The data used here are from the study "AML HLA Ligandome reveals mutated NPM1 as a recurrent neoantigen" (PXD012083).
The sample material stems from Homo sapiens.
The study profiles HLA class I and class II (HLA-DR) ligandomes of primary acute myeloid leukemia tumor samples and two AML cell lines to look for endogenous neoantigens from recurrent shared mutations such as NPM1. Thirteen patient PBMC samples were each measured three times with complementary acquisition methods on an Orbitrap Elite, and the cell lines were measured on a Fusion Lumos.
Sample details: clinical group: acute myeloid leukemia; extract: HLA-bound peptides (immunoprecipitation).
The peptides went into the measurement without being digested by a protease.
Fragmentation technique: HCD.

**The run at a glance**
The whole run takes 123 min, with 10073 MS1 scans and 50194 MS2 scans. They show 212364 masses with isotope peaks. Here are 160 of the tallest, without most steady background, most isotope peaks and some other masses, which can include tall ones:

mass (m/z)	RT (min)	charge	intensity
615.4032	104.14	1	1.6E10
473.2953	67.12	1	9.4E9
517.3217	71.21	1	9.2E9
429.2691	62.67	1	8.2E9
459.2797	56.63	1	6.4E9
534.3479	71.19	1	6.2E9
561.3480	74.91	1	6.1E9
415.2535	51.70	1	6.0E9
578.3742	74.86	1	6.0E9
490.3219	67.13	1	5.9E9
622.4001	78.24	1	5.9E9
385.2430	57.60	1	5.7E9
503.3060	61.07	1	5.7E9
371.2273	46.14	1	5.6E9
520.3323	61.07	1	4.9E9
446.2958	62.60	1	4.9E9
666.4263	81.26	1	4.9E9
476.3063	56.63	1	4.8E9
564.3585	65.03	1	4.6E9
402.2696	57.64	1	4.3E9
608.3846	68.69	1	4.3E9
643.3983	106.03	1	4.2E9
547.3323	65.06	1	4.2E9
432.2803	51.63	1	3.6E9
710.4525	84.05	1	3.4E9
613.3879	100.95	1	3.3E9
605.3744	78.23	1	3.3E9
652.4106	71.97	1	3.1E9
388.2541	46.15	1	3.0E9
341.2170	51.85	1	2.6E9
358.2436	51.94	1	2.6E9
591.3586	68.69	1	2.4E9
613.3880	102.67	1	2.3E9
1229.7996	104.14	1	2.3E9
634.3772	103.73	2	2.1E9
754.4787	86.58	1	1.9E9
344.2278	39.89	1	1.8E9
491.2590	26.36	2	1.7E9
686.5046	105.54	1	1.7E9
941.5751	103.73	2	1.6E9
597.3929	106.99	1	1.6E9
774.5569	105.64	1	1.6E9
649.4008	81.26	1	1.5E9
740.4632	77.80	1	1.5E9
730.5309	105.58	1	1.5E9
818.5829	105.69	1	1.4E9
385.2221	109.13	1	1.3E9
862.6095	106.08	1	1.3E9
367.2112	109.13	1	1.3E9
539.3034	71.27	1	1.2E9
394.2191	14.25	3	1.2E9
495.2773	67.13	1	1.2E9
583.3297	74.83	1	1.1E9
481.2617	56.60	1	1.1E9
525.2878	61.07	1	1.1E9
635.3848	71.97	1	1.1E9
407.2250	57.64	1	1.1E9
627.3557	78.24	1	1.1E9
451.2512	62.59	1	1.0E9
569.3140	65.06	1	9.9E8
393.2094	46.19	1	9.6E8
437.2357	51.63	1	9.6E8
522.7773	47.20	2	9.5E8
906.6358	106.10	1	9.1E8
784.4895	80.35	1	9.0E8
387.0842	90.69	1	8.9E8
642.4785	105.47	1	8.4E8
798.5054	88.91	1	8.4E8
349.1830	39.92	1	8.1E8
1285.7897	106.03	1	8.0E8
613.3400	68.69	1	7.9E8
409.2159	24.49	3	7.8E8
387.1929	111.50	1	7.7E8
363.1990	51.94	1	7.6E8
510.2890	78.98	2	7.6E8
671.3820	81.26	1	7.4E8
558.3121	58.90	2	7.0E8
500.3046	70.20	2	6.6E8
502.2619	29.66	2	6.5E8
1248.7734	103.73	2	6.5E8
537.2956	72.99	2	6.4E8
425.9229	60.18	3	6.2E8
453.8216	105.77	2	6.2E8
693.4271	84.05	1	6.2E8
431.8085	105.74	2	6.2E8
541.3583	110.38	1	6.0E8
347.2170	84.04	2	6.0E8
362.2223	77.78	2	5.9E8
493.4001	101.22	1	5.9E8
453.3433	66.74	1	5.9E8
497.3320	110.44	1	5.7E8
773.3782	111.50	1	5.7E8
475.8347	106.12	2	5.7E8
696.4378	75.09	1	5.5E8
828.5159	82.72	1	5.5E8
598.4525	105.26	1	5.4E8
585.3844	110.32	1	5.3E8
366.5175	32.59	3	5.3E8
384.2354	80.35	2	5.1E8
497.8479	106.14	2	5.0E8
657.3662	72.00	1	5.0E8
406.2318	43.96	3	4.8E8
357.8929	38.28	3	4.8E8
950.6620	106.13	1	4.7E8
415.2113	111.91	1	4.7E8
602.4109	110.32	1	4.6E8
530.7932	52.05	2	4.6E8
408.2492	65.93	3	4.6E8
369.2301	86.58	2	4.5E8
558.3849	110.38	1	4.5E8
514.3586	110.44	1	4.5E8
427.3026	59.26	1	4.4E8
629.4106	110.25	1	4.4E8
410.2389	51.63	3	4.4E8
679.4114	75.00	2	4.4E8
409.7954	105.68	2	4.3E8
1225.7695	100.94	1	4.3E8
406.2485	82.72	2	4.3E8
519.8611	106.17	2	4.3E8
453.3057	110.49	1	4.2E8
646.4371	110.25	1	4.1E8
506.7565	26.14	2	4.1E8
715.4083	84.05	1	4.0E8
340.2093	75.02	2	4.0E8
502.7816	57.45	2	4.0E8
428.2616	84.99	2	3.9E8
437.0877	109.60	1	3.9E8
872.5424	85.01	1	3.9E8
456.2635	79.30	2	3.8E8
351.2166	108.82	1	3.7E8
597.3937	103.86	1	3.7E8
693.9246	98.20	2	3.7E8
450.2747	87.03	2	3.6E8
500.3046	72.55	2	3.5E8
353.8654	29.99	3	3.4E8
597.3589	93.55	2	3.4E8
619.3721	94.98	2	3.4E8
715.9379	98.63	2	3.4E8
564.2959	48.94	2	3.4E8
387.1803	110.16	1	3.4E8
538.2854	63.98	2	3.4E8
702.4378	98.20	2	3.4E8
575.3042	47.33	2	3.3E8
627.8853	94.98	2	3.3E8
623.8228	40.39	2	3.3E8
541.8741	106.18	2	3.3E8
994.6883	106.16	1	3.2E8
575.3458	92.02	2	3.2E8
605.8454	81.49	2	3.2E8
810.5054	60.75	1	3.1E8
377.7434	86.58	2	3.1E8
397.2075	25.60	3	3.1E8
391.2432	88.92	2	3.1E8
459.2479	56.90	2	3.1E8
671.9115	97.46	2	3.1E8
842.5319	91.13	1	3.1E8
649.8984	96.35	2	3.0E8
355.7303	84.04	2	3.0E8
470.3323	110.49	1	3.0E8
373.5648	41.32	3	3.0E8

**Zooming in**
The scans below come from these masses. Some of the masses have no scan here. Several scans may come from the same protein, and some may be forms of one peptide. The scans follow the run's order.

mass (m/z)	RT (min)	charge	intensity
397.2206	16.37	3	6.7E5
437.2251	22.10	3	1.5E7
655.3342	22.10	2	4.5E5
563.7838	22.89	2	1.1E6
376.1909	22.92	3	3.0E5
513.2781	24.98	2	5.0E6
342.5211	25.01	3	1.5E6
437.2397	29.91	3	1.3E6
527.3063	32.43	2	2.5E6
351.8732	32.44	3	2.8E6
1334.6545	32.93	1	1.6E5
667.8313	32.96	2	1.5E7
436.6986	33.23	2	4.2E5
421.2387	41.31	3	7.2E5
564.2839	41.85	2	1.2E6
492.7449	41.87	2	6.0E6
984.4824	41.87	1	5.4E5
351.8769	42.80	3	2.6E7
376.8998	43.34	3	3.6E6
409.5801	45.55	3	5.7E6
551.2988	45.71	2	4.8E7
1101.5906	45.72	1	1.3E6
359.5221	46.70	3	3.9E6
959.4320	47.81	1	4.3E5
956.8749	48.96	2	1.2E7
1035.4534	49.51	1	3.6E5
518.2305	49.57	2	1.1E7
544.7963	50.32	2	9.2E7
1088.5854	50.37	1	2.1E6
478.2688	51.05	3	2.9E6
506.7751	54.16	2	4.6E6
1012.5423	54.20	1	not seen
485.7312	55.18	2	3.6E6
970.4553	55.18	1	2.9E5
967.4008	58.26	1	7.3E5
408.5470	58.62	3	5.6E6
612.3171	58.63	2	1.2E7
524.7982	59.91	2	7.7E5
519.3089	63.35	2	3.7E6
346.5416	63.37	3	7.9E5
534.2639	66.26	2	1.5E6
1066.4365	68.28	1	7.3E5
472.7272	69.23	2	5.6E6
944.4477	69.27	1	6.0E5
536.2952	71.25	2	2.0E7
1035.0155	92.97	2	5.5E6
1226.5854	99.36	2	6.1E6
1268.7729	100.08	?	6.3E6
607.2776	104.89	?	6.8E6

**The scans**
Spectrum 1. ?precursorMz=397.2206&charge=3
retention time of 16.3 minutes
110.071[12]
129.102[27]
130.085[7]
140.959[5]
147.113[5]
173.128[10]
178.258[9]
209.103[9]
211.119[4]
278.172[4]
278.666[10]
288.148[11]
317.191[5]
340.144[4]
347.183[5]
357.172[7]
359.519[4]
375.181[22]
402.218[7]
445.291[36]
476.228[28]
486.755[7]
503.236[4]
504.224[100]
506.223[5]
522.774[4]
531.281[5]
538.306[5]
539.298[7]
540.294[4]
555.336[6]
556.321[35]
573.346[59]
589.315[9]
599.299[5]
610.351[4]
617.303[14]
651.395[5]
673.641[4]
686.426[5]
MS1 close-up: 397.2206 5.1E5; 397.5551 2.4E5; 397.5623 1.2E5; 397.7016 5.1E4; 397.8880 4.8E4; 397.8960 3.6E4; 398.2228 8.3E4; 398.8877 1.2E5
Peak annotations:
- y1 +K, 147.113
- y4 +ARA, 445.291
- y5 +Q, 573.346
- y6 +I, 686.426
- b2 +RM, 288.148
- b3 +S, 375.181
- b4 +E, 504.224
- b5 +I, 617.303
- b8++ +QAR, 486.755
- y1-H2O, 129.102
- y1-NH3, 130.085
- y5-NH3, 556.321
- y5-NH3++, 278.666
- b3-H2O, 357.172
- b5-H2O, 599.299
- a3, 347.183
- a4, 476.228
- a5, 589.315
Peptide call: RMSEIQARAK
Confidence: 99%
Protein: Plexin-C1 (PLXNC1, O60486)

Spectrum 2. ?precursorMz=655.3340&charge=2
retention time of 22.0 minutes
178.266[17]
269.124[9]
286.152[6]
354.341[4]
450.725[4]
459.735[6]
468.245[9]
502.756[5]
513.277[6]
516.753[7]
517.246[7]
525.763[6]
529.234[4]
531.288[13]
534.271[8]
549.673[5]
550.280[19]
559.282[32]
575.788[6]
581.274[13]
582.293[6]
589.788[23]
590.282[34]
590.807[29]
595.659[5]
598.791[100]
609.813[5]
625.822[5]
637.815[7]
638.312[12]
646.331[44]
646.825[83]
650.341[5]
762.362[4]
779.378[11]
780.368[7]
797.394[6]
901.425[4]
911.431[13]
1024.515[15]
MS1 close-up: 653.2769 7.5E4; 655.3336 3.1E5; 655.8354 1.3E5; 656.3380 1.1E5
Peak annotations:
- y4, 531.288
- y6 +HE, 797.394
- y7 +N, 911.431
- y8 +I, 1024.515
- y9++ +R, 590.807
- b2 +ER, 286.152
- b4 +IN, 513.277
- b5 +H, 650.341
- b6 +E, 779.378
- b7++ +R, 468.245
- b9++ +NE, 589.788
- y6-NH3, 780.368
- y9-NH3++, 582.293
- b2-NH3, 269.124
- b6-NH3, 762.362
- b7-NH3++, 459.735
- b8-NH3++, 516.753
- b9-NH3++, 581.274
- prec-H2O++, 646.331
- prec-NH3++, 646.825
- internal ERNE, 529.234
Peptide call: ERINHERNEL
Confidence: 99%
Protein: Kinetochore protein NDC80 homolog (NDC80, O14777)

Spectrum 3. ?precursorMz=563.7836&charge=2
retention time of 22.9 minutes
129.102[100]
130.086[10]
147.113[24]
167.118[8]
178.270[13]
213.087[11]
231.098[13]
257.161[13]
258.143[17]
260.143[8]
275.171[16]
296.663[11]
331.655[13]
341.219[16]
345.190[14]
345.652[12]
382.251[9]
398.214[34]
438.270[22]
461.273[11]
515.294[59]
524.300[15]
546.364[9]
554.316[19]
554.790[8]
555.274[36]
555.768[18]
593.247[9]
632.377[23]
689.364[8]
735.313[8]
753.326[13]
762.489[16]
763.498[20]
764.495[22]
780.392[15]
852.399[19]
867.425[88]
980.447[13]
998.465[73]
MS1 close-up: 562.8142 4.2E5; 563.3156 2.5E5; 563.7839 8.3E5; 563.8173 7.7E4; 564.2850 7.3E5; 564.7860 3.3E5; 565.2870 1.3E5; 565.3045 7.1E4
Peak annotations:
- y1 +K, 147.113
- y2 +Q, 275.171
- y4 +SV, 461.273
- y7 +SMT, 780.392
- y8 +S, 867.425
- y9 +M, 998.465
- b2 +KM, 260.143
- b7, 753.326
- b8 +V, 852.399
- b9 +Q, 980.447
- y1-H2O, 129.102
- y1-NH3, 130.086
- y2-H2O, 257.161
- y2-NH3, 258.143
- b7-H2O, 735.313
- prec-NH3++, 555.274
Peptide call: KMSSMTSVQK
Confidence: 99%
Protein: ATP-dependent DNA helicase DDX31 (DDX31, Q9H8H2)

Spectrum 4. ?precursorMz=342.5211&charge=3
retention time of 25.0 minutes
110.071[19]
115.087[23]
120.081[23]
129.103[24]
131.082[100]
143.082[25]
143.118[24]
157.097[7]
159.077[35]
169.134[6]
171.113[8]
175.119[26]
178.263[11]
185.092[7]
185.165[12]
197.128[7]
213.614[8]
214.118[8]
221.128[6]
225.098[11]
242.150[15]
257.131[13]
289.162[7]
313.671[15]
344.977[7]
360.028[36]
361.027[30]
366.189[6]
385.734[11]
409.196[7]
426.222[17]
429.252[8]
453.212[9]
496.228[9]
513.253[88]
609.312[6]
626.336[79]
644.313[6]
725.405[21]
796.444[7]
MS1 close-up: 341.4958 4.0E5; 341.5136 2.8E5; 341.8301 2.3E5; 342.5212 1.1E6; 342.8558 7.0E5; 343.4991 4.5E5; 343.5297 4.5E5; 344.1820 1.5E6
Peak annotations:
- y1 +R, 175.119
- y2 +N, 289.162
- y3 +H, 426.222
- y3++, 213.614
- y4 +S, 513.253
- y4++, 257.131
- y5 +L, 626.336
- y5++, 313.671
- y6 +V, 725.405
- y7 +A, 796.444
- b2 +SA, 159.077
- y3-NH3, 409.196
- y4-NH3, 496.228
- y5-NH3, 609.312
- a2, 131.082
- internal AA-CO, 115.087
- internal AA, 143.082
- internal AV-CO, 143.118
- internal AV, 171.113
- internal AAA, 214.118
- internal SH, 225.098
- internal AAV, 242.150
- immonium H, 110.071
Peptide call: SAAAVLSHNR
Confidence: 99%
Protein: Dolichyl-diphosphooligosaccharide--protein glycosyltransferase subunit 2 (RPN2, P04844)

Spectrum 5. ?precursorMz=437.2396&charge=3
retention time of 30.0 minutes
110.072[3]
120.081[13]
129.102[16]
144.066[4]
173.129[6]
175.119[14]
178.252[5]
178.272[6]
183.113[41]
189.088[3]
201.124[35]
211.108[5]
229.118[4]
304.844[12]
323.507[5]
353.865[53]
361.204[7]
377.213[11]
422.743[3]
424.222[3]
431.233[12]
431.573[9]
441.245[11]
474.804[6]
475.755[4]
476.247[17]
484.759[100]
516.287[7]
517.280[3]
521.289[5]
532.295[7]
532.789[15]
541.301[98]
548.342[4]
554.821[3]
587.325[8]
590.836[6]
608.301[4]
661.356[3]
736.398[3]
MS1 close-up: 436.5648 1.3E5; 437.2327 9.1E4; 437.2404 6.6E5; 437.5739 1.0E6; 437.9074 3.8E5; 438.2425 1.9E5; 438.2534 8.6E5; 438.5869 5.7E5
Peak annotations:
- y1 +R, 175.119
- y5++, 377.213
- y6++ +Q, 441.245
- y7++ +S, 484.759
- y7+++, 323.507
- y8++ +L, 541.301
- y8+++, 361.204
- y9++ +V, 590.836
- b2 +EV, 229.118
- y4-NH3, 608.301
- y5-NH3, 736.398
- y7-H2O++, 475.755
- y7-NH3++, 476.247
- y8-H2O++, 532.295
- y8-NH3++, 532.789
- b2-H2O, 211.108
- a2, 201.124
- prec-H2O+++, 431.233
Peptide call: EVLSQKRMYR
Confidence: 99%
Protein: Filamin-B (FLNB, O75369) (or a close relative)

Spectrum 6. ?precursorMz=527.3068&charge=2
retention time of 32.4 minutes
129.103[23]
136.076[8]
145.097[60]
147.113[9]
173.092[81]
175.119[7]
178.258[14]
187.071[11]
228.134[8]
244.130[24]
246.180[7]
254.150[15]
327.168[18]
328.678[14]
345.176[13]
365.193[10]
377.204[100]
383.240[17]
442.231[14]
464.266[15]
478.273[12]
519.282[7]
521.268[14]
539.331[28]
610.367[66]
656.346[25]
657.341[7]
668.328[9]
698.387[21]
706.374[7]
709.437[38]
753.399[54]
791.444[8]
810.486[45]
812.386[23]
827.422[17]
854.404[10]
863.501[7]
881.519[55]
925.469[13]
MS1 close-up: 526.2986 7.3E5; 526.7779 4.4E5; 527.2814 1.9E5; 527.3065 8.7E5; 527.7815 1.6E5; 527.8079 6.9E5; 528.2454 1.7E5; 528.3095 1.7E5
Peak annotations:
- y1 +K, 147.113
- y2 +V, 246.180
- y3 +H, 383.240
- y5 +GV, 539.331
- y6 +A, 610.367
- y7 +V, 709.437
- y8 +T, 810.486
- y9 +A, 881.519
- b2 +TA, 173.092
- b3 +A, 244.130
- b4 +T, 345.176
- y1-H2O, 129.103
- b4-H2O, 327.168
- a2, 145.097
- internal VAG, 228.134
- internal AGVH, 365.193
Peptide call: TAATVAGVHVK
Confidence: 99%
Protein: Protein PET117 homolog, mitochondrial (PET117, Q6UWS5)

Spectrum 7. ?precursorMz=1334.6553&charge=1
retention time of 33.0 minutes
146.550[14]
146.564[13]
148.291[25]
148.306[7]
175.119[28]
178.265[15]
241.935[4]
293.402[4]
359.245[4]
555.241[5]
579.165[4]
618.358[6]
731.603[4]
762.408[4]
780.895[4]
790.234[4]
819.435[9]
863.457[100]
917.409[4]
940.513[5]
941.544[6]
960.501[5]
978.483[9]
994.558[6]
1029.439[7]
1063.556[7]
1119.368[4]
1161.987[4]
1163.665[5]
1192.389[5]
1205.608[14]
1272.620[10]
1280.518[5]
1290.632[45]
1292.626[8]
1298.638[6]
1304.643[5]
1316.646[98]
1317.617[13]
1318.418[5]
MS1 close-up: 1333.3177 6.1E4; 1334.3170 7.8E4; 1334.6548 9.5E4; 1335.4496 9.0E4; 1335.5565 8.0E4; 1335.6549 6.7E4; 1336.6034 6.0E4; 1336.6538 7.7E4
Peak annotations:
- y1 +R, 175.119
- y3 +AL, 359.245
- y6 +GTT, 618.358
- y8 +SG, 762.408
- y9 +T, 863.457
- y10 +D, 978.483
- y12 +VQ, 1205.608
- b11-H2O, 1029.439
- prec-H2O, 1316.646
- prec-NH3, 1317.617
Peptide call: EVQDTSGGTTALR
Confidence: 99%
Protein: DNA damage-binding protein 1 (DDB1, Q16531)

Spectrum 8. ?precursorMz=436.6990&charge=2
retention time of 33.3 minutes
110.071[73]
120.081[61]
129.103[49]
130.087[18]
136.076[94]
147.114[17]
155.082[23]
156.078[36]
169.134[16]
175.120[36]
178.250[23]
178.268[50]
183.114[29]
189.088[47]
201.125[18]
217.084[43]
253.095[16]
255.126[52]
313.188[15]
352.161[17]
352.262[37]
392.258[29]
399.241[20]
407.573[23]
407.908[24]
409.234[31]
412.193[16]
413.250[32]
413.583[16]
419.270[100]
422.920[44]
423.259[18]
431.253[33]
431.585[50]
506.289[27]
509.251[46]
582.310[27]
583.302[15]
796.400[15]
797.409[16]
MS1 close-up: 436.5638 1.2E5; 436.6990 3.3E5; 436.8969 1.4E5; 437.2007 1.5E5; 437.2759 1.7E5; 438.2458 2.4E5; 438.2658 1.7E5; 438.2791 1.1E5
Peak annotations:
- y1 +H, 156.078
- y4 +GAQ, 412.193
- y5 +P, 509.251
- y5++, 255.126
- b2 +SE, 217.084
- a2, 189.088
- immonium H, 110.071
- immonium F, 120.081
Peptide call: SEFPGAQH
Confidence: 75%
Could also be: anything else (confidence 25%)
Protein: ADP-dependent glucokinase (ADPGK, Q9BRR6), if the peptide is right

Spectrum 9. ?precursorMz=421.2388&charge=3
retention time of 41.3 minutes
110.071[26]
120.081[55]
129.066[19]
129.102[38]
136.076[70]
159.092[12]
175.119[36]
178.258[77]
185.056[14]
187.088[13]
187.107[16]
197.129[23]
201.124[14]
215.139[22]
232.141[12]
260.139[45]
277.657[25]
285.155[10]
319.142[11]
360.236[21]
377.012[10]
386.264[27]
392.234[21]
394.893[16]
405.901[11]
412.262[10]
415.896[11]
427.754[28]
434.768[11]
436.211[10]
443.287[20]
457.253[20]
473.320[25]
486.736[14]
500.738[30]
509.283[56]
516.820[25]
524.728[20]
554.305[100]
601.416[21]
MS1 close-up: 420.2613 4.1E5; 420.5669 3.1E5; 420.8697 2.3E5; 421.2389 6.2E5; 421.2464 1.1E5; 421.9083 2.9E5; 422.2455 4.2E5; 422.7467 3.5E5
Peak annotations:
- y1 +R, 175.119
- y2 +G, 232.141
- y3 +K, 360.236
- y4 +I, 473.320
- y5 +K, 601.416
- y7++ +GI, 386.264
- y8++ +N, 443.287
- y9++ +F, 516.820
- y8-NH3++, 434.768
- internal NGI, 285.155
- internal FNG, 319.142
- immonium F, 120.081
Peptide call: DNFNGIKIKGR
Confidence: 99%
Protein: RNA-binding motif protein, X-linked 2 (RBMX2, Q9Y388)

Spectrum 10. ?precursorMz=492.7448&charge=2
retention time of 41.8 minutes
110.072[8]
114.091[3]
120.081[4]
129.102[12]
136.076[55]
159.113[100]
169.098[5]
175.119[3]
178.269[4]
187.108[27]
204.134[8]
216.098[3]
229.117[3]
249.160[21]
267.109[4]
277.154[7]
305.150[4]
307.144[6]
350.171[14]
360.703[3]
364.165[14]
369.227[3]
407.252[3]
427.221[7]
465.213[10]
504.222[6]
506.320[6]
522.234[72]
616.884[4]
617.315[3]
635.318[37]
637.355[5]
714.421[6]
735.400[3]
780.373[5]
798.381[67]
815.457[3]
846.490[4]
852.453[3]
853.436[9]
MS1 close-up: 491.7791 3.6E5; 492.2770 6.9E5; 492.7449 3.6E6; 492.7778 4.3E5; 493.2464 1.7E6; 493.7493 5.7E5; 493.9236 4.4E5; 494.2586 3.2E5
Peak annotations:
- y2 +GK, 204.134
- y3 +C, 307.144
- y4 +G, 364.165
- y5 +T, 465.213
- y6 +G, 522.234
- y7 +L, 635.318
- y8 +Y, 798.381
- b2 +SV, 187.108
- b3 +Y, 350.171
- y1-H2O, 129.102
- y6-H2O, 504.222
- y8-H2O, 780.373
- b2-H2O, 169.098
- a2, 159.113
- internal GTG, 216.098
- internal YL-CO, 249.160
- internal YL, 277.154
- immonium Y, 136.076
Peptide call: SVYLGTGCGK
Confidence: 99%
Protein: CDKN2A-interacting protein (CDKN2AIP, Q9NXV6)

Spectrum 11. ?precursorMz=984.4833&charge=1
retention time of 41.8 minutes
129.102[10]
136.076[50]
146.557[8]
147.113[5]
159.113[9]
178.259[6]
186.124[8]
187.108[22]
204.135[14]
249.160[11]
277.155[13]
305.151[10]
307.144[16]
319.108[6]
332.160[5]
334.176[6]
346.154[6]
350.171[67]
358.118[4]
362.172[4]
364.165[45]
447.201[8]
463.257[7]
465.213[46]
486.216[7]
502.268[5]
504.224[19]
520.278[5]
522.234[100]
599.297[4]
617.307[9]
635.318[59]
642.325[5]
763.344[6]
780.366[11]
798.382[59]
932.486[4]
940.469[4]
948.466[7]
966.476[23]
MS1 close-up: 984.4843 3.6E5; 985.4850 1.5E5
Same neutral mass as scan 10, at another charge and at about the same time. The peaks in common include that scan's b3, y2, y3, y4, y5, y6, y7 and y8.
Peak annotations:
- y1 +K, 147.113
- y2 +G, 204.135
- y3 +C, 307.144
- y4 +G, 364.165
- y5 +T, 465.213
- y6 +G, 522.234
- y7 +L, 635.318
- y8 +Y, 798.382
- b2 +SV, 187.108
- b3 +Y, 350.171
- b4 +L, 463.257
- b5 +G, 520.278
- y1-H2O, 129.102
- y2-H2O, 186.124
- y4-H2O, 346.154
- y5-H2O, 447.201
- y6-H2O, 504.224
- y7-H2O, 617.307
- y8-H2O, 780.366
- b5-H2O, 502.268
- b8-H2O, 763.344
- a2, 159.113
- prec-H2O, 966.476
- internal YL-CO, 249.160
- internal YL, 277.155
- internal GTGC, 319.108
- internal YLG, 334.176
- immonium Y, 136.076
Peptide call: SVYLGTGCGK
Confidence: 99%
Protein: CDKN2A-interacting protein (CDKN2AIP, Q9NXV6)

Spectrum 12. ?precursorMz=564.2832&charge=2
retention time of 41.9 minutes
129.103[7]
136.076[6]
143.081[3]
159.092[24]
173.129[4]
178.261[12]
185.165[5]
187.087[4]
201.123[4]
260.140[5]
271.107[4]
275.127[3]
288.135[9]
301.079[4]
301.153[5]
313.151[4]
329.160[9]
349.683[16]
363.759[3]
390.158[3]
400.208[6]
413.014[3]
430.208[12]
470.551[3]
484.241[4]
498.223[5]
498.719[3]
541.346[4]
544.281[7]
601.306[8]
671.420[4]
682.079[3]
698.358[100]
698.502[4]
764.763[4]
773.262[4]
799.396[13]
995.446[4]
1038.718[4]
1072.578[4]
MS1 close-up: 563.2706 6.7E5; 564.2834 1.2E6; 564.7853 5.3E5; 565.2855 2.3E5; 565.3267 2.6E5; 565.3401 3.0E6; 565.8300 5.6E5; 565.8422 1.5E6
Peak annotations:
- y5, 544.281
- y6 +G, 601.306
- y6++, 301.153
- y7 +P, 698.358
- y7++, 349.683
- y8 +T, 799.396
- y8++, 400.208
- b2 +AA, 143.081
- b3 +W, 329.160
- b4 +T, 430.208
- y9-H2O++, 484.241
- internal WT-CO, 260.140
- internal WT, 288.135
- internal GPAS, 313.151
- immonium W, 159.092
Peptide call: AAWTPGPASNR
Confidence: 99%
Protein: Tonsoku-like protein (TONSL, Q96HA7)

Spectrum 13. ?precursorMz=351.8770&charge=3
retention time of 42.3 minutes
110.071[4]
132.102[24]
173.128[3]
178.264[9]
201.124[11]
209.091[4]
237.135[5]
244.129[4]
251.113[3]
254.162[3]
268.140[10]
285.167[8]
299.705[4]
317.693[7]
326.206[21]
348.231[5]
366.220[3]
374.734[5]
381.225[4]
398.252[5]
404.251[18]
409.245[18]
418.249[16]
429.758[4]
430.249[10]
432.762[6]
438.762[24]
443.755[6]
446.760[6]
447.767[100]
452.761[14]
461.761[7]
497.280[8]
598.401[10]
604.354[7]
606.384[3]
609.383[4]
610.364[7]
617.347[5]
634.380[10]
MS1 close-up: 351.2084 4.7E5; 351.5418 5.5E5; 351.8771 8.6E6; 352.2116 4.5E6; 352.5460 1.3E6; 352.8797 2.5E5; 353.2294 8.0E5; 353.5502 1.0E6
Peak annotations:
- y1 +L, 132.102
- b2 +QR, 285.167
- b3 +L, 398.252
- b5++ +PR, 326.206
- b6++ +P, 374.734
- b7++ +S, 418.249
- b8++ +S, 461.761
- y2-H2O, 201.124
- b2-NH3, 268.140
- b3-NH3, 381.225
- b5-NH3, 634.380
- b5-NH3++, 317.693
- b6-NH3++, 366.220
- b7-H2O++, 409.245
- b8-H2O++, 452.761
Peptide call: QRLPRPSSL
Confidence: 99%
Protein: Fermitin family homolog 3 (FERMT3, Q86UX7)

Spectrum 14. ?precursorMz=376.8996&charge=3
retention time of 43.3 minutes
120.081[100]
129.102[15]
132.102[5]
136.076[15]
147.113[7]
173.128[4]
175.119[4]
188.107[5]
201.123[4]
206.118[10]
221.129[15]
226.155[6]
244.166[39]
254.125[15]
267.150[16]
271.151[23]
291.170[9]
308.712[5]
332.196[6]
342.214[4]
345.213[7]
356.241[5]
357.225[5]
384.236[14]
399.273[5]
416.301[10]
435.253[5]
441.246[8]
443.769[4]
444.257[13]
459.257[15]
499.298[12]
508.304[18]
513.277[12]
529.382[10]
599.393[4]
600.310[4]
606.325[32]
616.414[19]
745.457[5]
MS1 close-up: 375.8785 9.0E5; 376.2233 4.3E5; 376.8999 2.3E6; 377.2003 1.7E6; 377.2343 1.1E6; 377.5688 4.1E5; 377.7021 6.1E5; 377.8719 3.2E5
Peak annotations:
- y1 +L, 132.102
- y3 +RK, 416.301
- y4 +L, 529.382
- y5 +S, 616.414
- y5++, 308.712
- y6 +E, 745.457
- b2 +NR, 271.151
- b3 +L, 384.236
- b4 +E, 513.277
- b5 +S, 600.310
- b7++ +LR, 435.253
- b8++ +K, 499.298
- y3-NH3, 399.273
- y5-NH3, 599.393
- b2-NH3, 254.125
- a3, 356.241
- internal SLR, 357.225
Peptide call: NRLESLRKL
Confidence: 99%
Protein: Kinetochore protein NDC80 homolog (NDC80, O14777)

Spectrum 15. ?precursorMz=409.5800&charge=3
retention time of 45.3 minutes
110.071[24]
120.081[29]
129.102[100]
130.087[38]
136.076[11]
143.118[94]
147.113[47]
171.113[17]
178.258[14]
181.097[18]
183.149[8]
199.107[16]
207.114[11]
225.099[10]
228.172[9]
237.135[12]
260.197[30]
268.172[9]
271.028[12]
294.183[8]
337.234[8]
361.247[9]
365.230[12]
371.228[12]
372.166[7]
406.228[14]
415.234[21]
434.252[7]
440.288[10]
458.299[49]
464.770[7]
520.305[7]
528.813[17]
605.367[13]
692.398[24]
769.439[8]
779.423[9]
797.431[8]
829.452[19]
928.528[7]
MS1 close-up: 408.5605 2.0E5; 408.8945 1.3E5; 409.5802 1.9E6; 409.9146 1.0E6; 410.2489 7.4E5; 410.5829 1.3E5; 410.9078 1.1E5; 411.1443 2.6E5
Peak annotations:
- y1 +K, 147.113
- y2 +L, 260.197
- y3 +T, 361.247
- y4 +P, 458.299
- y5 +F, 605.367
- y6 +S, 692.398
- y7 +H, 829.452
- y7++, 415.234
- y8 +V, 928.528
- y8++, 464.770
- y9++ +K, 528.813
- b2 +AV, 171.113
- b5++ +KVH, 268.172
- b7 +SF, 769.439
- y1-H2O, 129.102
- y1-NH3, 130.087
- y4-H2O, 440.288
- y5-H2O++, 294.183
- y7-H2O++, 406.228
- y9-NH3++, 520.305
- a2, 143.118
- internal PT-H2O, 181.097
- internal PT, 199.107
- internal HS, 225.099
- internal VK, 228.172
- internal VH, 237.135
- internal KVH, 365.230
- internal HSF, 372.166
- immonium H, 110.071
- immonium F, 120.081
Peptide call: AVKVHSFPTLK
Confidence: 99%
Protein: Protein disulfide-isomerase (P4HB, P07237)

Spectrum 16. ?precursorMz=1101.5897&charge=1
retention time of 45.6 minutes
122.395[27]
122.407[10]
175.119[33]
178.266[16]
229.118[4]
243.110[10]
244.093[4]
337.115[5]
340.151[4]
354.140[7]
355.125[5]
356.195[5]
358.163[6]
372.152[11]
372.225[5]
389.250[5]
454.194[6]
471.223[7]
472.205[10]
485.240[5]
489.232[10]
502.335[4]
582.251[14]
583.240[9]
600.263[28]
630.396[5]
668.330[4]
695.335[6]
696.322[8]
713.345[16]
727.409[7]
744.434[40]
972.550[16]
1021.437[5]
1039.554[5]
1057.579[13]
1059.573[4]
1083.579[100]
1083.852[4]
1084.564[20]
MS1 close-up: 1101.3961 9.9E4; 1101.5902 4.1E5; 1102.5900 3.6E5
Peak annotations:
- y1 +R, 175.119
- y3 +LT, 389.250
- y4 +I, 502.335
- y5 +Q, 630.396
- y6 +N, 744.434
- y8 +VE, 972.550
- b2 +EV, 229.118
- b3 +E, 358.163
- b4 +N, 472.205
- b5 +Q, 600.263
- b6 +I, 713.345
- y6-NH3, 727.409
- b4-H2O, 454.194
- b5-H2O, 582.251
- b5-NH3, 583.240
- b6-H2O, 695.335
- b6-NH3, 696.322
- prec-H2O, 1083.579
- prec-NH3, 1084.564
- internal NQ, 243.110
- internal EN, 244.093
- internal ENQ-H2O, 354.140
- internal NQI, 356.195
- internal ENQ, 372.152
- internal VENQ, 471.223
Peptide call: EVENQILTR
Confidence: 99%
Protein: Alpha-actinin-4 (ACTN4, O43707) (or a close relative)

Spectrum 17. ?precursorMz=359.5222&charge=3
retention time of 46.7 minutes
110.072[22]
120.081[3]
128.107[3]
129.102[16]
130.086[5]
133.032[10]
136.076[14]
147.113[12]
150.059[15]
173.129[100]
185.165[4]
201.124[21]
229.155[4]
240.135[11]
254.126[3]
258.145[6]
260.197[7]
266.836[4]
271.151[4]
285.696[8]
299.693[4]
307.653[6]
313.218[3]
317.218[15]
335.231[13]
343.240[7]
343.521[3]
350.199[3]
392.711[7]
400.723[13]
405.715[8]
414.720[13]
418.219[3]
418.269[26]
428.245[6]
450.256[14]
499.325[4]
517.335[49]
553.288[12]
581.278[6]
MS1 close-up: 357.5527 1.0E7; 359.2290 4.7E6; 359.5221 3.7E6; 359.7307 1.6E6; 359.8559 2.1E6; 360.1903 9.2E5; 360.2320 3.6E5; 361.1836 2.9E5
Peak annotations:
- y1 +M, 150.059
- b5++, 307.653
- b7++ +LT, 414.720
- b7-H2O++, 405.715
Peptide call: DDARRLTVM
Confidence: 90%
Protein: Filamin-B (FLNB, O75369)

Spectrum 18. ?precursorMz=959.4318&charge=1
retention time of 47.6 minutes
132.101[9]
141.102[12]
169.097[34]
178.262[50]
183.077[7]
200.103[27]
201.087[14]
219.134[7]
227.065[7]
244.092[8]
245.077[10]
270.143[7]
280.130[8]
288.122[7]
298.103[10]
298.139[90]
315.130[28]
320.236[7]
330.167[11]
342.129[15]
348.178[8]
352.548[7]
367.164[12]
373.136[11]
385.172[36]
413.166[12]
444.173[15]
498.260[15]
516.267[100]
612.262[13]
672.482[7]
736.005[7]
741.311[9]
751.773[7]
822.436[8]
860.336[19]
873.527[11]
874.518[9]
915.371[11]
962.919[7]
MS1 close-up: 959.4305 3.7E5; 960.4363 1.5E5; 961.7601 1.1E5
Peak annotations:
- y1 +L, 132.101
- y2 +S, 219.134
- y3 +E, 348.178
- y5 +PA, 516.267
- b2 +AQ, 200.103
- b3 +D, 315.130
- b4 +E, 444.173
- b6 +PA, 612.262
- b7 +E, 741.311
- y3-H2O, 330.167
- y5-H2O, 498.260
- internal EPA-H2O, 280.130
- internal AES, 288.122
- internal EPA, 298.139
- internal DEP, 342.129
- internal QDE, 373.136
- internal PAES, 385.172
- internal DEPA, 413.166
Peptide call: AQDEPAESL
Confidence: 99%
Protein: E3 SUMO-protein ligase CBX4 (CBX4, O00257)

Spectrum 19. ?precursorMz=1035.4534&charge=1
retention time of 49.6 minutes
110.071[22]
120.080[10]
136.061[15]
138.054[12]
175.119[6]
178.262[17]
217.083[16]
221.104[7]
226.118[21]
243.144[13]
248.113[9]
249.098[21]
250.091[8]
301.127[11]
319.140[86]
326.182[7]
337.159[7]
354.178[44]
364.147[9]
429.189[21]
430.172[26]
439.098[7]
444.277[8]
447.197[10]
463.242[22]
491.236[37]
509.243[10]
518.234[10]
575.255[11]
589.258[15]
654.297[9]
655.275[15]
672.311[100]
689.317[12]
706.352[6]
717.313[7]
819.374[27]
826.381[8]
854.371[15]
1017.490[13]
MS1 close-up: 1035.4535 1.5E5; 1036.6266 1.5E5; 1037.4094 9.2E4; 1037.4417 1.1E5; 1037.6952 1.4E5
Peak annotations:
- y2 +HY, 319.140
- y3 +Q, 447.197
- y5 +GA, 575.255
- y6 +P, 672.311
- y7 +F, 819.374
- b2 +SE, 217.083
- b3 +F, 364.147
- b5 +PG, 518.234
- b6 +A, 589.258
- b7 +Q, 717.313
- b8 +H, 854.371
- y2-H2O, 301.127
- y3-H2O, 429.189
- y6-NH3, 655.275
- a8, 826.381
- internal PGA, 226.118
- internal AQH, 337.159
- internal PGAQ, 354.178
- internal PGAQH, 491.236
- immonium H, 110.071
- immonium F, 120.080
Peptide call: SEFPGAQHY
Confidence: 99%
Protein: ADP-dependent glucokinase (ADPGK, Q9BRR6)

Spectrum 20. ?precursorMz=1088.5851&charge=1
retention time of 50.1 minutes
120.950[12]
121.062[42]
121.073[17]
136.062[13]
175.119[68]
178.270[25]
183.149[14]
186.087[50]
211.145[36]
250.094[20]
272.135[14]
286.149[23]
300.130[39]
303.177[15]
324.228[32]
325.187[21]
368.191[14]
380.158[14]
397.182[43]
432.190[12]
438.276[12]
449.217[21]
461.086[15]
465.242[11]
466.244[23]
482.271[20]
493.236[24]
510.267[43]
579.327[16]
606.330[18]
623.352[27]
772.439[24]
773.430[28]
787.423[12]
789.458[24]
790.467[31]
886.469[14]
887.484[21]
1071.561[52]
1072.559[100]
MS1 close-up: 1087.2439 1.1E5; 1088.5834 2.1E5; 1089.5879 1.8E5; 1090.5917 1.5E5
Peak annotations:
- y1 +R, 175.119
- y2 +Q, 303.177
- y3 +Y, 466.244
- y4 +I, 579.327
- y6 +PL, 789.458
- b2 +NA, 186.087
- b3 +N, 300.130
- b4 +P, 397.182
- b5 +L, 510.267
- b6 +I, 623.352
- y6-NH3, 772.439
- y7-NH3, 886.469
- b4-NH3, 380.158
- b5-NH3, 493.236
- b6-NH3, 606.330
- a3, 272.135
- a5, 482.271
- prec-NH3, 1071.561
- internal PL-CO, 183.149
- internal PL, 211.145
- internal PLI, 324.228
- internal NPL, 325.187
Peptide call: NANPLIYQR
Confidence: 99%
Protein: Cytosolic iron-sulfur assembly component 2B (CIAO2B, Q9Y3D0)

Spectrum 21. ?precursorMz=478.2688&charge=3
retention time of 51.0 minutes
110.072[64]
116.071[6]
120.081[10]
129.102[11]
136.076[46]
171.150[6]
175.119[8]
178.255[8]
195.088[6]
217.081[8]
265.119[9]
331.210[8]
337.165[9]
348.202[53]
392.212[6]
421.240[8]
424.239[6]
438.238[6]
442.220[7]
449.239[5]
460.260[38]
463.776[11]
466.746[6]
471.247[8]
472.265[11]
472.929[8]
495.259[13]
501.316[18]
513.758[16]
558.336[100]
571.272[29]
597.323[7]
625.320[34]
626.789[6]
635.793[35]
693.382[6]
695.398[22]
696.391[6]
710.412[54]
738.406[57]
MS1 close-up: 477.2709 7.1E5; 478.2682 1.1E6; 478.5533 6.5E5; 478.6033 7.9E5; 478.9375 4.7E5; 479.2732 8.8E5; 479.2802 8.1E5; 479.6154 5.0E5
Peak annotations:
- y1 +R, 175.119
- y3 +VG, 331.210
- y5 +GI, 501.316
- y6 +G, 558.336
- y7 +H, 695.398
- y7++, 348.202
- b4, 471.247
- b6 +PG, 625.320
- b7 +L, 738.406
- b8++ +H, 438.238
- b9++ +G, 466.746
- b10++ +G, 495.259
- a6, 597.323
- a7, 710.412
- prec-H2O+++, 472.265
- internal HG, 195.088
- immonium H, 110.072
Peptide call: RAWGPGLHGGIVGR
Confidence: 99%
Protein: Filamin-B (FLNB, O75369)

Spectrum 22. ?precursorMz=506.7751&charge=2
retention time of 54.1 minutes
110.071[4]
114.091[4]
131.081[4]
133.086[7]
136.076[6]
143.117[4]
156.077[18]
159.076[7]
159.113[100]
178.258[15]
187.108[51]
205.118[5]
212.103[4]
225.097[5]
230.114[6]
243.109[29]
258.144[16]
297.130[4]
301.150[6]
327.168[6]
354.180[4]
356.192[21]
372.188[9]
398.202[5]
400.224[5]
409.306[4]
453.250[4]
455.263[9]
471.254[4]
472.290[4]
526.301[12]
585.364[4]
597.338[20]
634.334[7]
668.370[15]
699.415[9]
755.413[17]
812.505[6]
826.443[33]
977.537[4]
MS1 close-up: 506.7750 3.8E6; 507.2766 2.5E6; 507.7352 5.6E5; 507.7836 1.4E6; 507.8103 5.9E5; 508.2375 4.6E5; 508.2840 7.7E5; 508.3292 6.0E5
Peak annotations:
- y1 +H, 156.077
- y2 +S, 243.109
- y3 +L, 356.192
- y4 +V, 455.263
- y5 +A, 526.301
- y6 +A, 597.338
- y7 +A, 668.370
- y8 +S, 755.413
- y9 +A, 826.443
- b2 +SV, 187.108
- b3 +A, 258.144
- y2-H2O, 225.097
- b4-H2O, 327.168
- b5-H2O, 398.202
- a2, 159.113
- internal AS-CO, 131.081
- internal AS, 159.076
- internal ASA-H2O, 212.103
- internal ASA, 230.114
- internal ASAA, 301.150
- immonium H, 110.071
Peptide call: SVASAAAVLSH
Confidence: 99%
Protein: Dolichyl-diphosphooligosaccharide--protein glycosyltransferase subunit 2 (RPN2, P04844)

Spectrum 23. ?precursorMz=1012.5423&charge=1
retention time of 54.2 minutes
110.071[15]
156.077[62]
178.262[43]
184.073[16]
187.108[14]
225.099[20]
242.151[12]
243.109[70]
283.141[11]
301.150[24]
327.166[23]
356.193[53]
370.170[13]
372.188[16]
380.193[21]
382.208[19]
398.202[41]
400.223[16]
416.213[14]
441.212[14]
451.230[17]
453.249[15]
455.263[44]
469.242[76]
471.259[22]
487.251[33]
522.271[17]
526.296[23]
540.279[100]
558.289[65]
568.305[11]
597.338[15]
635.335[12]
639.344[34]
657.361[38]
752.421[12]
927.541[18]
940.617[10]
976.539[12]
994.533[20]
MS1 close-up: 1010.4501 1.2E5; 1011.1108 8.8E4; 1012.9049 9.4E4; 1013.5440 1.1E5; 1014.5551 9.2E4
The same neutral mass as scan 22, in a different charge state and at about the same time. The peaks in common include scan 22's b2, y1, y2, y3, y4, y5 and y6.
Peak annotations:
- y1 +H, 156.077
- y2 +S, 243.109
- y3 +L, 356.193
- y4 +V, 455.263
- y5 +A, 526.296
- y6 +A, 597.338
- b2 +SV, 187.108
- b5 +ASA, 416.213
- b6 +A, 487.251
- b7 +A, 558.289
- b8 +V, 657.361
- y2-H2O, 225.099
- b5-H2O, 398.202
- b6-H2O, 469.242
- b7-H2O, 540.279
- b8-H2O, 639.344
- prec-H2O, 994.533
- internal AAV, 242.151
- internal ASAA, 301.150
- immonium H, 110.071
Peptide call: SVASAAAVLSH
Confidence: 99%
Protein: Dolichyl-diphosphooligosaccharide--protein glycosyltransferase subunit 2 (RPN2, P04844)

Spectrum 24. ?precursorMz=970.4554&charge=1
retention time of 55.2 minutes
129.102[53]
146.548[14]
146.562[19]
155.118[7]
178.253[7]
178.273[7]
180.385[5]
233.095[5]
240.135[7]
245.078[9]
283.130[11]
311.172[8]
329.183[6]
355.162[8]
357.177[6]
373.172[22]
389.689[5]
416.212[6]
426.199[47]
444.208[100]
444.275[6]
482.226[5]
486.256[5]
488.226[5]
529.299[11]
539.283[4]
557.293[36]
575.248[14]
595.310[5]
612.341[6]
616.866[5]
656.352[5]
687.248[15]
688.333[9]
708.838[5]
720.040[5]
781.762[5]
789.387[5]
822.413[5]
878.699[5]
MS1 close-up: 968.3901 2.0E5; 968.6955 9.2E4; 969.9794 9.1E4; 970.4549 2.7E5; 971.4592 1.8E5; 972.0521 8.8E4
Peak annotations:
- y2 +TY, 283.130
- b2 +DE, 245.078
- b3 +K, 373.172
- b4 +A, 444.208
- b5 +I, 557.293
- b6 +M, 688.333
- b7 +T, 789.387
- b4-H2O, 426.199
- b5-H2O, 539.283
- a4, 416.212
- a5, 529.299
- internal MT, 233.095
- internal EKA-H2O, 311.172
- internal EKA, 329.183
Peptide call: DEKAIMTY
Confidence: 99%
Protein: Alpha-actinin-4 (ACTN4, O43707) (or a close relative)

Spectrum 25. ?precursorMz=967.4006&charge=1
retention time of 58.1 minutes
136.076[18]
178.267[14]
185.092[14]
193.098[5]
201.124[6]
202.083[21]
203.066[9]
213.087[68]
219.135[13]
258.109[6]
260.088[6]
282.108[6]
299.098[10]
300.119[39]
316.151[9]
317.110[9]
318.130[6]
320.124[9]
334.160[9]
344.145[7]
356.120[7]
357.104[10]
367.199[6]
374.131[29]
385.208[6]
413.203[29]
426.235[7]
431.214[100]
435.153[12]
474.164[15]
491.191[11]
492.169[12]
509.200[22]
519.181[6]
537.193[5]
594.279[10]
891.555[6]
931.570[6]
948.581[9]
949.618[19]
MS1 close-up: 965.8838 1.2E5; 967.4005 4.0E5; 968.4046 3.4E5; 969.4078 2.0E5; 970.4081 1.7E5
Peak annotations:
- y2 +SL, 219.135
- y3 +D, 334.160
- y4 +P, 431.214
- y5 +Y, 594.279
- b2 +NS, 202.083
- b3 +D, 317.110
- b4 +G, 374.131
- b5 +Y, 537.193
- y2-H2O, 201.124
- y3-H2O, 316.151
- y4-H2O, 413.203
- b4-H2O, 356.120
- b4-NH3, 357.104
- b5-H2O, 519.181
- a5, 509.200
- internal PD-CO, 185.092
- internal SD, 203.066
- internal PD, 213.087
- internal SDG, 260.088
- internal PDS-H2O, 282.108
- internal PDS, 300.119
- immonium Y, 136.076
Peptide call: NSDGYPDSL
Confidence: 99%
Protein: DNA damage-binding protein 1 (DDB1, Q16531)

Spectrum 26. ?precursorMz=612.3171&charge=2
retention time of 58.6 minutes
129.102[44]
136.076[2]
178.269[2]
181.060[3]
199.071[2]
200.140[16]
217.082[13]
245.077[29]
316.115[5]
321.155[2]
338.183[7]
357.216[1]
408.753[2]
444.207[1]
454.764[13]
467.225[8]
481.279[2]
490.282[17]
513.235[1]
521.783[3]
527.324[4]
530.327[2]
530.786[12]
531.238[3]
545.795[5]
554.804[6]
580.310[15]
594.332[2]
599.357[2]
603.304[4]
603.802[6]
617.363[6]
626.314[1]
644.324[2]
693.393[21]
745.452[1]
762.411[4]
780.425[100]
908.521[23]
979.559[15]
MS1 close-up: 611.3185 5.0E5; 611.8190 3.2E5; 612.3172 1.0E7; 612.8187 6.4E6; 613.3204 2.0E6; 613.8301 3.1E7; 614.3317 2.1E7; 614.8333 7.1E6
Peak annotations:
- y2 +RY, 338.183
- y3 +E, 467.225
- y4 +I, 580.310
- y5 +L, 693.393
- y6 +S, 780.425
- y7 +K, 908.521
- y7++, 454.764
- y8 +A, 979.559
- y8++, 490.282
- y9++ +E, 554.804
- b2 +DE, 245.077
- b3 +A, 316.115
- b4 +K, 444.207
- b5 +S, 531.238
- b6 +L, 644.324
- b9++ +IER, 521.783
- y2-NH3, 321.155
- y6-H2O, 762.411
- y8-H2O++, 481.279
- y9-H2O++, 545.795
- b5-H2O, 513.235
- b6-H2O, 626.314
- a2, 217.082
- prec-NH3++, 603.802
- internal AK, 200.140
- immonium Y, 136.076
Peptide call: DEAKSLIERY
Confidence: 99%
Protein: Replication factor C subunit 1 (RFC1, P35251)

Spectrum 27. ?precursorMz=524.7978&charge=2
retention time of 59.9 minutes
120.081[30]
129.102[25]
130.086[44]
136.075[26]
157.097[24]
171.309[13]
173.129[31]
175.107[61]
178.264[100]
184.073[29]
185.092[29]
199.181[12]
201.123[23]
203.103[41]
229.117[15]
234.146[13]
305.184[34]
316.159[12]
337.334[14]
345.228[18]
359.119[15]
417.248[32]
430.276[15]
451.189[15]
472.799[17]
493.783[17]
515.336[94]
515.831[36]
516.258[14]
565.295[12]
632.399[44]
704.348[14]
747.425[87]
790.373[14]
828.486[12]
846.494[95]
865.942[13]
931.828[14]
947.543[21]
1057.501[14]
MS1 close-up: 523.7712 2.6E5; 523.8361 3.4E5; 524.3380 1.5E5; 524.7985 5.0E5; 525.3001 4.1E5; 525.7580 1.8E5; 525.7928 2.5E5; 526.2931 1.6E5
Peak annotations:
- y2 +SK, 234.146
- y3 +A, 305.184
- y6 +TLL, 632.399
- y7 +D, 747.425
- y8 +V, 846.494
- y9 +T, 947.543
- b2 +TT, 203.103
- y1-H2O, 129.102
- y1-NH3, 130.086
- y8-H2O, 828.486
- b2-H2O, 185.092
- a2, 175.107
- internal TV-CO, 173.129
- internal TV, 201.123
Peptide call: TTVDTLLASK
Confidence: 99%
Protein: Integrator complex assembly factor BRAT1 (BRAT1, Q6PJG6)

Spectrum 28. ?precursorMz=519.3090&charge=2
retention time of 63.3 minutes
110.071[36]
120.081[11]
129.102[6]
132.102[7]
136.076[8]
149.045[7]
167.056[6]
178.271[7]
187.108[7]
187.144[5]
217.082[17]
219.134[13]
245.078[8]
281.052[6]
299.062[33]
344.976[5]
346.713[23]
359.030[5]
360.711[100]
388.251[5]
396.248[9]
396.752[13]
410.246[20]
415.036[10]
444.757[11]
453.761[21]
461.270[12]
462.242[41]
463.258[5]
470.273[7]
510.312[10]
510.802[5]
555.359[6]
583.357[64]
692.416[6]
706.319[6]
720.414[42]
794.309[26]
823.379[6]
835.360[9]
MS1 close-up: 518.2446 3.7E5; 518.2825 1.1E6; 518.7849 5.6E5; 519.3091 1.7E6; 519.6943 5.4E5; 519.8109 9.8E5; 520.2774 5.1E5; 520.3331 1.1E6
Peak annotations:
- y1 +L, 132.102
- y2 +S, 219.134
- b4, 470.273
- b5 +I, 583.357
- b6 +H, 720.414
- b6++, 360.711
- b7++ +V, 410.246
- b8++ +S, 453.761
- b8-H2O++, 444.757
- a5, 555.359
- a6, 692.416
- internal VS, 187.108
- immonium H, 110.071
Peptide call: ERAIIHVSL
Confidence: 95%
Protein: Tonsoku-like protein (TONSL, Q96HA7)

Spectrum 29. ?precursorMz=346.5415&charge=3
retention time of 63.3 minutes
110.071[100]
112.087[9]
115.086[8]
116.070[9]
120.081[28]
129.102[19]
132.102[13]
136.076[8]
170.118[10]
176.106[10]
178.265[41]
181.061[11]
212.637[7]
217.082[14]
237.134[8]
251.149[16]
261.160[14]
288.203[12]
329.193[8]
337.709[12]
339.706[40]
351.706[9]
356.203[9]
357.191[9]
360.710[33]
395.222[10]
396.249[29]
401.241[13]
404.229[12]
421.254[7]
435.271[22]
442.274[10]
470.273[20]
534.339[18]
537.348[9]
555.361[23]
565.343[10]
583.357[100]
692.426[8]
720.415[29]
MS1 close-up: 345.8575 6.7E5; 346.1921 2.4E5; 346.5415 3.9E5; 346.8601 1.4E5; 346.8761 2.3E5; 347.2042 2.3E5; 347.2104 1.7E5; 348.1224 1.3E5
The same neutral mass as scan 28, in a different charge state and at about the same time. The peaks in common include scan 28's b4, b5, b6, b6++ and y1.
Peak annotations:
- y1 +L, 132.102
- b3 +ERA, 357.191
- b4 +I, 470.273
- b5 +I, 583.357
- b6 +H, 720.415
- b6++, 360.710
- b5-H2O, 565.343
- b6-H2O++, 351.706
- b7-H2O++, 401.241
- a3, 329.193
- a4, 442.274
- a5, 555.361
- internal HV, 237.134
- internal IH, 251.149
- internal AIIH, 435.271
- immonium H, 110.071
- immonium R-NH3, 112.087
Peptide call: ERAIIHVSL
Confidence: 98%
Protein: Tonsoku-like protein (TONSL, Q96HA7)

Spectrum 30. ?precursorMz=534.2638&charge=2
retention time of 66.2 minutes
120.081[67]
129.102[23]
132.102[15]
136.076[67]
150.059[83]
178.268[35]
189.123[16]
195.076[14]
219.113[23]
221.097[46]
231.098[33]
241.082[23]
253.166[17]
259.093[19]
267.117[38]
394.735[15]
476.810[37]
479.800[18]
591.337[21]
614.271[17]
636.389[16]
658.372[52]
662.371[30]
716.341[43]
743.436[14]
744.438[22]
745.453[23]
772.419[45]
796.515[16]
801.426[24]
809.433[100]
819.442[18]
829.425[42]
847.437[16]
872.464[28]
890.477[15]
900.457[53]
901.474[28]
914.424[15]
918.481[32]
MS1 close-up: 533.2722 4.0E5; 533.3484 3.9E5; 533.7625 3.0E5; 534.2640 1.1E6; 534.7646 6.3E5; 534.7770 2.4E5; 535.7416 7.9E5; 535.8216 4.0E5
Peak annotations:
- y1 +M, 150.059
- y2 +A, 221.097
- y5 +RTL, 591.337
- y6 +A, 662.371
- y7 +F, 809.433
- b2 +EE, 259.093
- b7, 847.437
- b8 +A, 918.481
- b2-H2O, 241.082
- b6-H2O, 716.341
- b7-H2O, 829.425
- b8-H2O, 900.457
- a2, 231.098
- a7, 819.442
- a8, 890.477
- internal FA, 219.113
- immonium F, 120.081
Peptide call: EEFARTLAM
Confidence: 99%
Protein: Replication factor C subunit 1 (RFC1, P35251)

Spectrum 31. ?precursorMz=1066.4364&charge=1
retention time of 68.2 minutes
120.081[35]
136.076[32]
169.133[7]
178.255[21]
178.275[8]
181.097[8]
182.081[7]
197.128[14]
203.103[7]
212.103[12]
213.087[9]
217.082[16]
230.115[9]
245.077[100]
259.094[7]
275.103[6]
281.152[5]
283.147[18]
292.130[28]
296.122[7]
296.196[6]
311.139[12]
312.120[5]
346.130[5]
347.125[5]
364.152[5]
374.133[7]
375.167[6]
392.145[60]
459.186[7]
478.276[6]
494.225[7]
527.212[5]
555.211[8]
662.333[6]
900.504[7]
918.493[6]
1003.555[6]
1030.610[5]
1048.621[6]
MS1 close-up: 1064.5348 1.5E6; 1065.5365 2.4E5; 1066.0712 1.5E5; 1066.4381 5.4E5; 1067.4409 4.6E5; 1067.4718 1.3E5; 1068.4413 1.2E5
Peak annotations:
- y1 +Y, 182.081
- b2 +DE, 245.077
- b3 +F, 392.145
- b4 +Y, 555.211
- y4-H2O, 494.225
- a2, 217.082
- a3, 364.152
- a4, 527.212
- internal TT, 203.103
- internal QT-H2O, 212.103
- internal QT, 230.115
- internal YQ, 292.130
- internal FY, 311.139
- immonium F, 120.081
- immonium Y, 136.076
Peptide call: DEFYQTTY
Confidence: 95%
Protein: Vacuolar protein sorting-associated protein 72 homolog (VPS72, Q15906)

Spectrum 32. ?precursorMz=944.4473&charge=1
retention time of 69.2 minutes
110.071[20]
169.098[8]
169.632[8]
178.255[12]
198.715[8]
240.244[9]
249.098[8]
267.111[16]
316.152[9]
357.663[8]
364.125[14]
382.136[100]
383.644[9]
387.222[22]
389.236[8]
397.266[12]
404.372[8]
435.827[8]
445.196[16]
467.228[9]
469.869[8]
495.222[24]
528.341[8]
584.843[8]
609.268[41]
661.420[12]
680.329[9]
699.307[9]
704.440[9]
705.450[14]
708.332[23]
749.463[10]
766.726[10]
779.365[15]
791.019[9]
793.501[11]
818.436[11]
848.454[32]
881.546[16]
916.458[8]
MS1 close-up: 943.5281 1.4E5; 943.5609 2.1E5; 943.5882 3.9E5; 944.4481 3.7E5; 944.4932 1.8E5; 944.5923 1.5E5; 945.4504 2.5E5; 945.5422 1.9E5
Peak annotations:
- b3 +DEH, 382.136
- b4 +I, 495.222
- b5 +N, 609.268
- b6 +V, 708.332
- b7 +A, 779.365
- a4, 467.228
- immonium H, 110.071
Peptide call: DEHINVAF
Confidence: 98%
Protein: Fermitin family homolog 3 (FERMT3, Q86UX7)

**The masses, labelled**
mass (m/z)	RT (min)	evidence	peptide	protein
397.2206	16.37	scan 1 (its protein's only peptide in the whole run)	RMSEIQARAK	PLXNC1 (rests on one peptide)
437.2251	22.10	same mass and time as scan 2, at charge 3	ERINHERNEL	NDC80
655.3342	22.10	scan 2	ERINHERNEL	NDC80
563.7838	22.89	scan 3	KMSSMTSVQK	DDX31
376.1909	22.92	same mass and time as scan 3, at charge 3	KMSSMTSVQK	DDX31
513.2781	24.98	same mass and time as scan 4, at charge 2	SAAAVLSHNR	RPN2
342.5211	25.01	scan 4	SAAAVLSHNR	RPN2
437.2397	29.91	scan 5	EVLSQKRMYR	FLNB (or a close relative)
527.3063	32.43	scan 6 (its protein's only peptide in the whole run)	TAATVAGVHVK	PET117 (rests on one peptide)
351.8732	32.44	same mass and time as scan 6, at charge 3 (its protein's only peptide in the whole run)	TAATVAGVHVK	PET117 (rests on one peptide)
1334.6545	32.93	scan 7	EVQDTSGGTTALR	DDB1
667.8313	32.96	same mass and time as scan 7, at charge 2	EVQDTSGGTTALR	DDB1
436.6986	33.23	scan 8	SEFPGAQH (uncertain)	ADPGK, if the peptide is right
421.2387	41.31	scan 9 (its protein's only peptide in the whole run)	DNFNGIKIKGR	RBMX2 (rests on one peptide)
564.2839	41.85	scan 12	AAWTPGPASNR	TONSL
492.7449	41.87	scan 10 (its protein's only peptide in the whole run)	SVYLGTGCGK	CDKN2AIP (rests on one peptide)
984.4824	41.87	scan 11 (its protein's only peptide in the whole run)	SVYLGTGCGK	CDKN2AIP (rests on one peptide)
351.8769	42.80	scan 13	QRLPRPSSL	FERMT3
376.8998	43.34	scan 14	NRLESLRKL	NDC80
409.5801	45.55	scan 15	AVKVHSFPTLK	P4HB
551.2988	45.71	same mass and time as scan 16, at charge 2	EVENQILTR	ACTN4 (or a close relative)
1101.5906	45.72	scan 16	EVENQILTR	ACTN4 (or a close relative)
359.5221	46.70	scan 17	DDARRLTVM	FLNB
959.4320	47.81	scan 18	AQDEPAESL	CBX4
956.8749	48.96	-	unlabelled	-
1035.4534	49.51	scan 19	SEFPGAQHY	ADPGK
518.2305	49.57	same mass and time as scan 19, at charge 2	SEFPGAQHY	ADPGK
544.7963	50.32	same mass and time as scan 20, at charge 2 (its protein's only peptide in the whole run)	NANPLIYQR	CIAO2B (rests on one peptide)
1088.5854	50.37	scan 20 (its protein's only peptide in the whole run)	NANPLIYQR	CIAO2B (rests on one peptide)
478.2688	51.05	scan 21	RAWGPGLHGGIVGR	FLNB
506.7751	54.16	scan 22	SVASAAAVLSH	RPN2
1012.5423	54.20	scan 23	SVASAAAVLSH	RPN2
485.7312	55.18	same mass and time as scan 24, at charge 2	DEKAIMTY	ACTN4 (or a close relative)
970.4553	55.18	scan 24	DEKAIMTY	ACTN4 (or a close relative)
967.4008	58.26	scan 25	NSDGYPDSL	DDB1
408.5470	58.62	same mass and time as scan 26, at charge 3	DEAKSLIERY	RFC1
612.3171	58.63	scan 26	DEAKSLIERY	RFC1
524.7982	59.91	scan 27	TTVDTLLASK	BRAT1
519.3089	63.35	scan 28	ERAIIHVSL	TONSL
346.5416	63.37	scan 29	ERAIIHVSL	TONSL
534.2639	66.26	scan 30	EEFARTLAM	RFC1
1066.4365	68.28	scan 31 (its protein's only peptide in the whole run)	DEFYQTTY	VPS72 (rests on one peptide)
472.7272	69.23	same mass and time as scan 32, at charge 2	DEHINVAF	FERMT3
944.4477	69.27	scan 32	DEHINVAF	FERMT3
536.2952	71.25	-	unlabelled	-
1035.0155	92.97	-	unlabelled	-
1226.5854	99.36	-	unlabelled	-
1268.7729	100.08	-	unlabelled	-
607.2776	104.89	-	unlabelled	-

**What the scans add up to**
- Scans 2 and 14: 2 peptides of Kinetochore protein NDC80 homolog (NDC80, O14777). These scans cover residues 291-299 and 367-376 of its 642 residues.
- Scans 4, 22 and 23: 2 peptides of Dolichyl-diphosphooligosaccharide--protein glycosyltransferase subunit 2 (RPN2, P04844). These scans cover residues 254-266 of its 631 residues.
- Scans 5, 17 and 21: 3 peptides of Filamin-B (FLNB, O75369). These scans cover residues 55-64, 553-566 and 2285-2293 of its 2602 residues. 1 of the peptides could also come from a close relative.
- Scans 7 and 25: 2 peptides of DNA damage-binding protein 1 (DDB1, Q16531). These scans cover residues 683-691 and 741-753 of its 1140 residues.
- Scans 12, 28 and 29: 2 peptides of Tonsoku-like protein (TONSL, Q96HA7). These scans cover residues 350-358 and 770-780 of its 1378 residues.
- Scans 13 and 32: 2 peptides of Fermitin family homolog 3 (FERMT3, Q86UX7). These scans cover residues 211-219 and 614-621 of its 667 residues.
- Scans 16 and 24: 2 peptides of Alpha-actinin-4 (ACTN4, O43707). These scans cover residues 253-260 and 749-757 of its 911 residues. Each could also come from a close relative.
- Scans 26 and 30: 2 peptides of Replication factor C subunit 1 (RFC1, P35251). These scans cover residues 223-231 and 424-433 of its 1148 residues.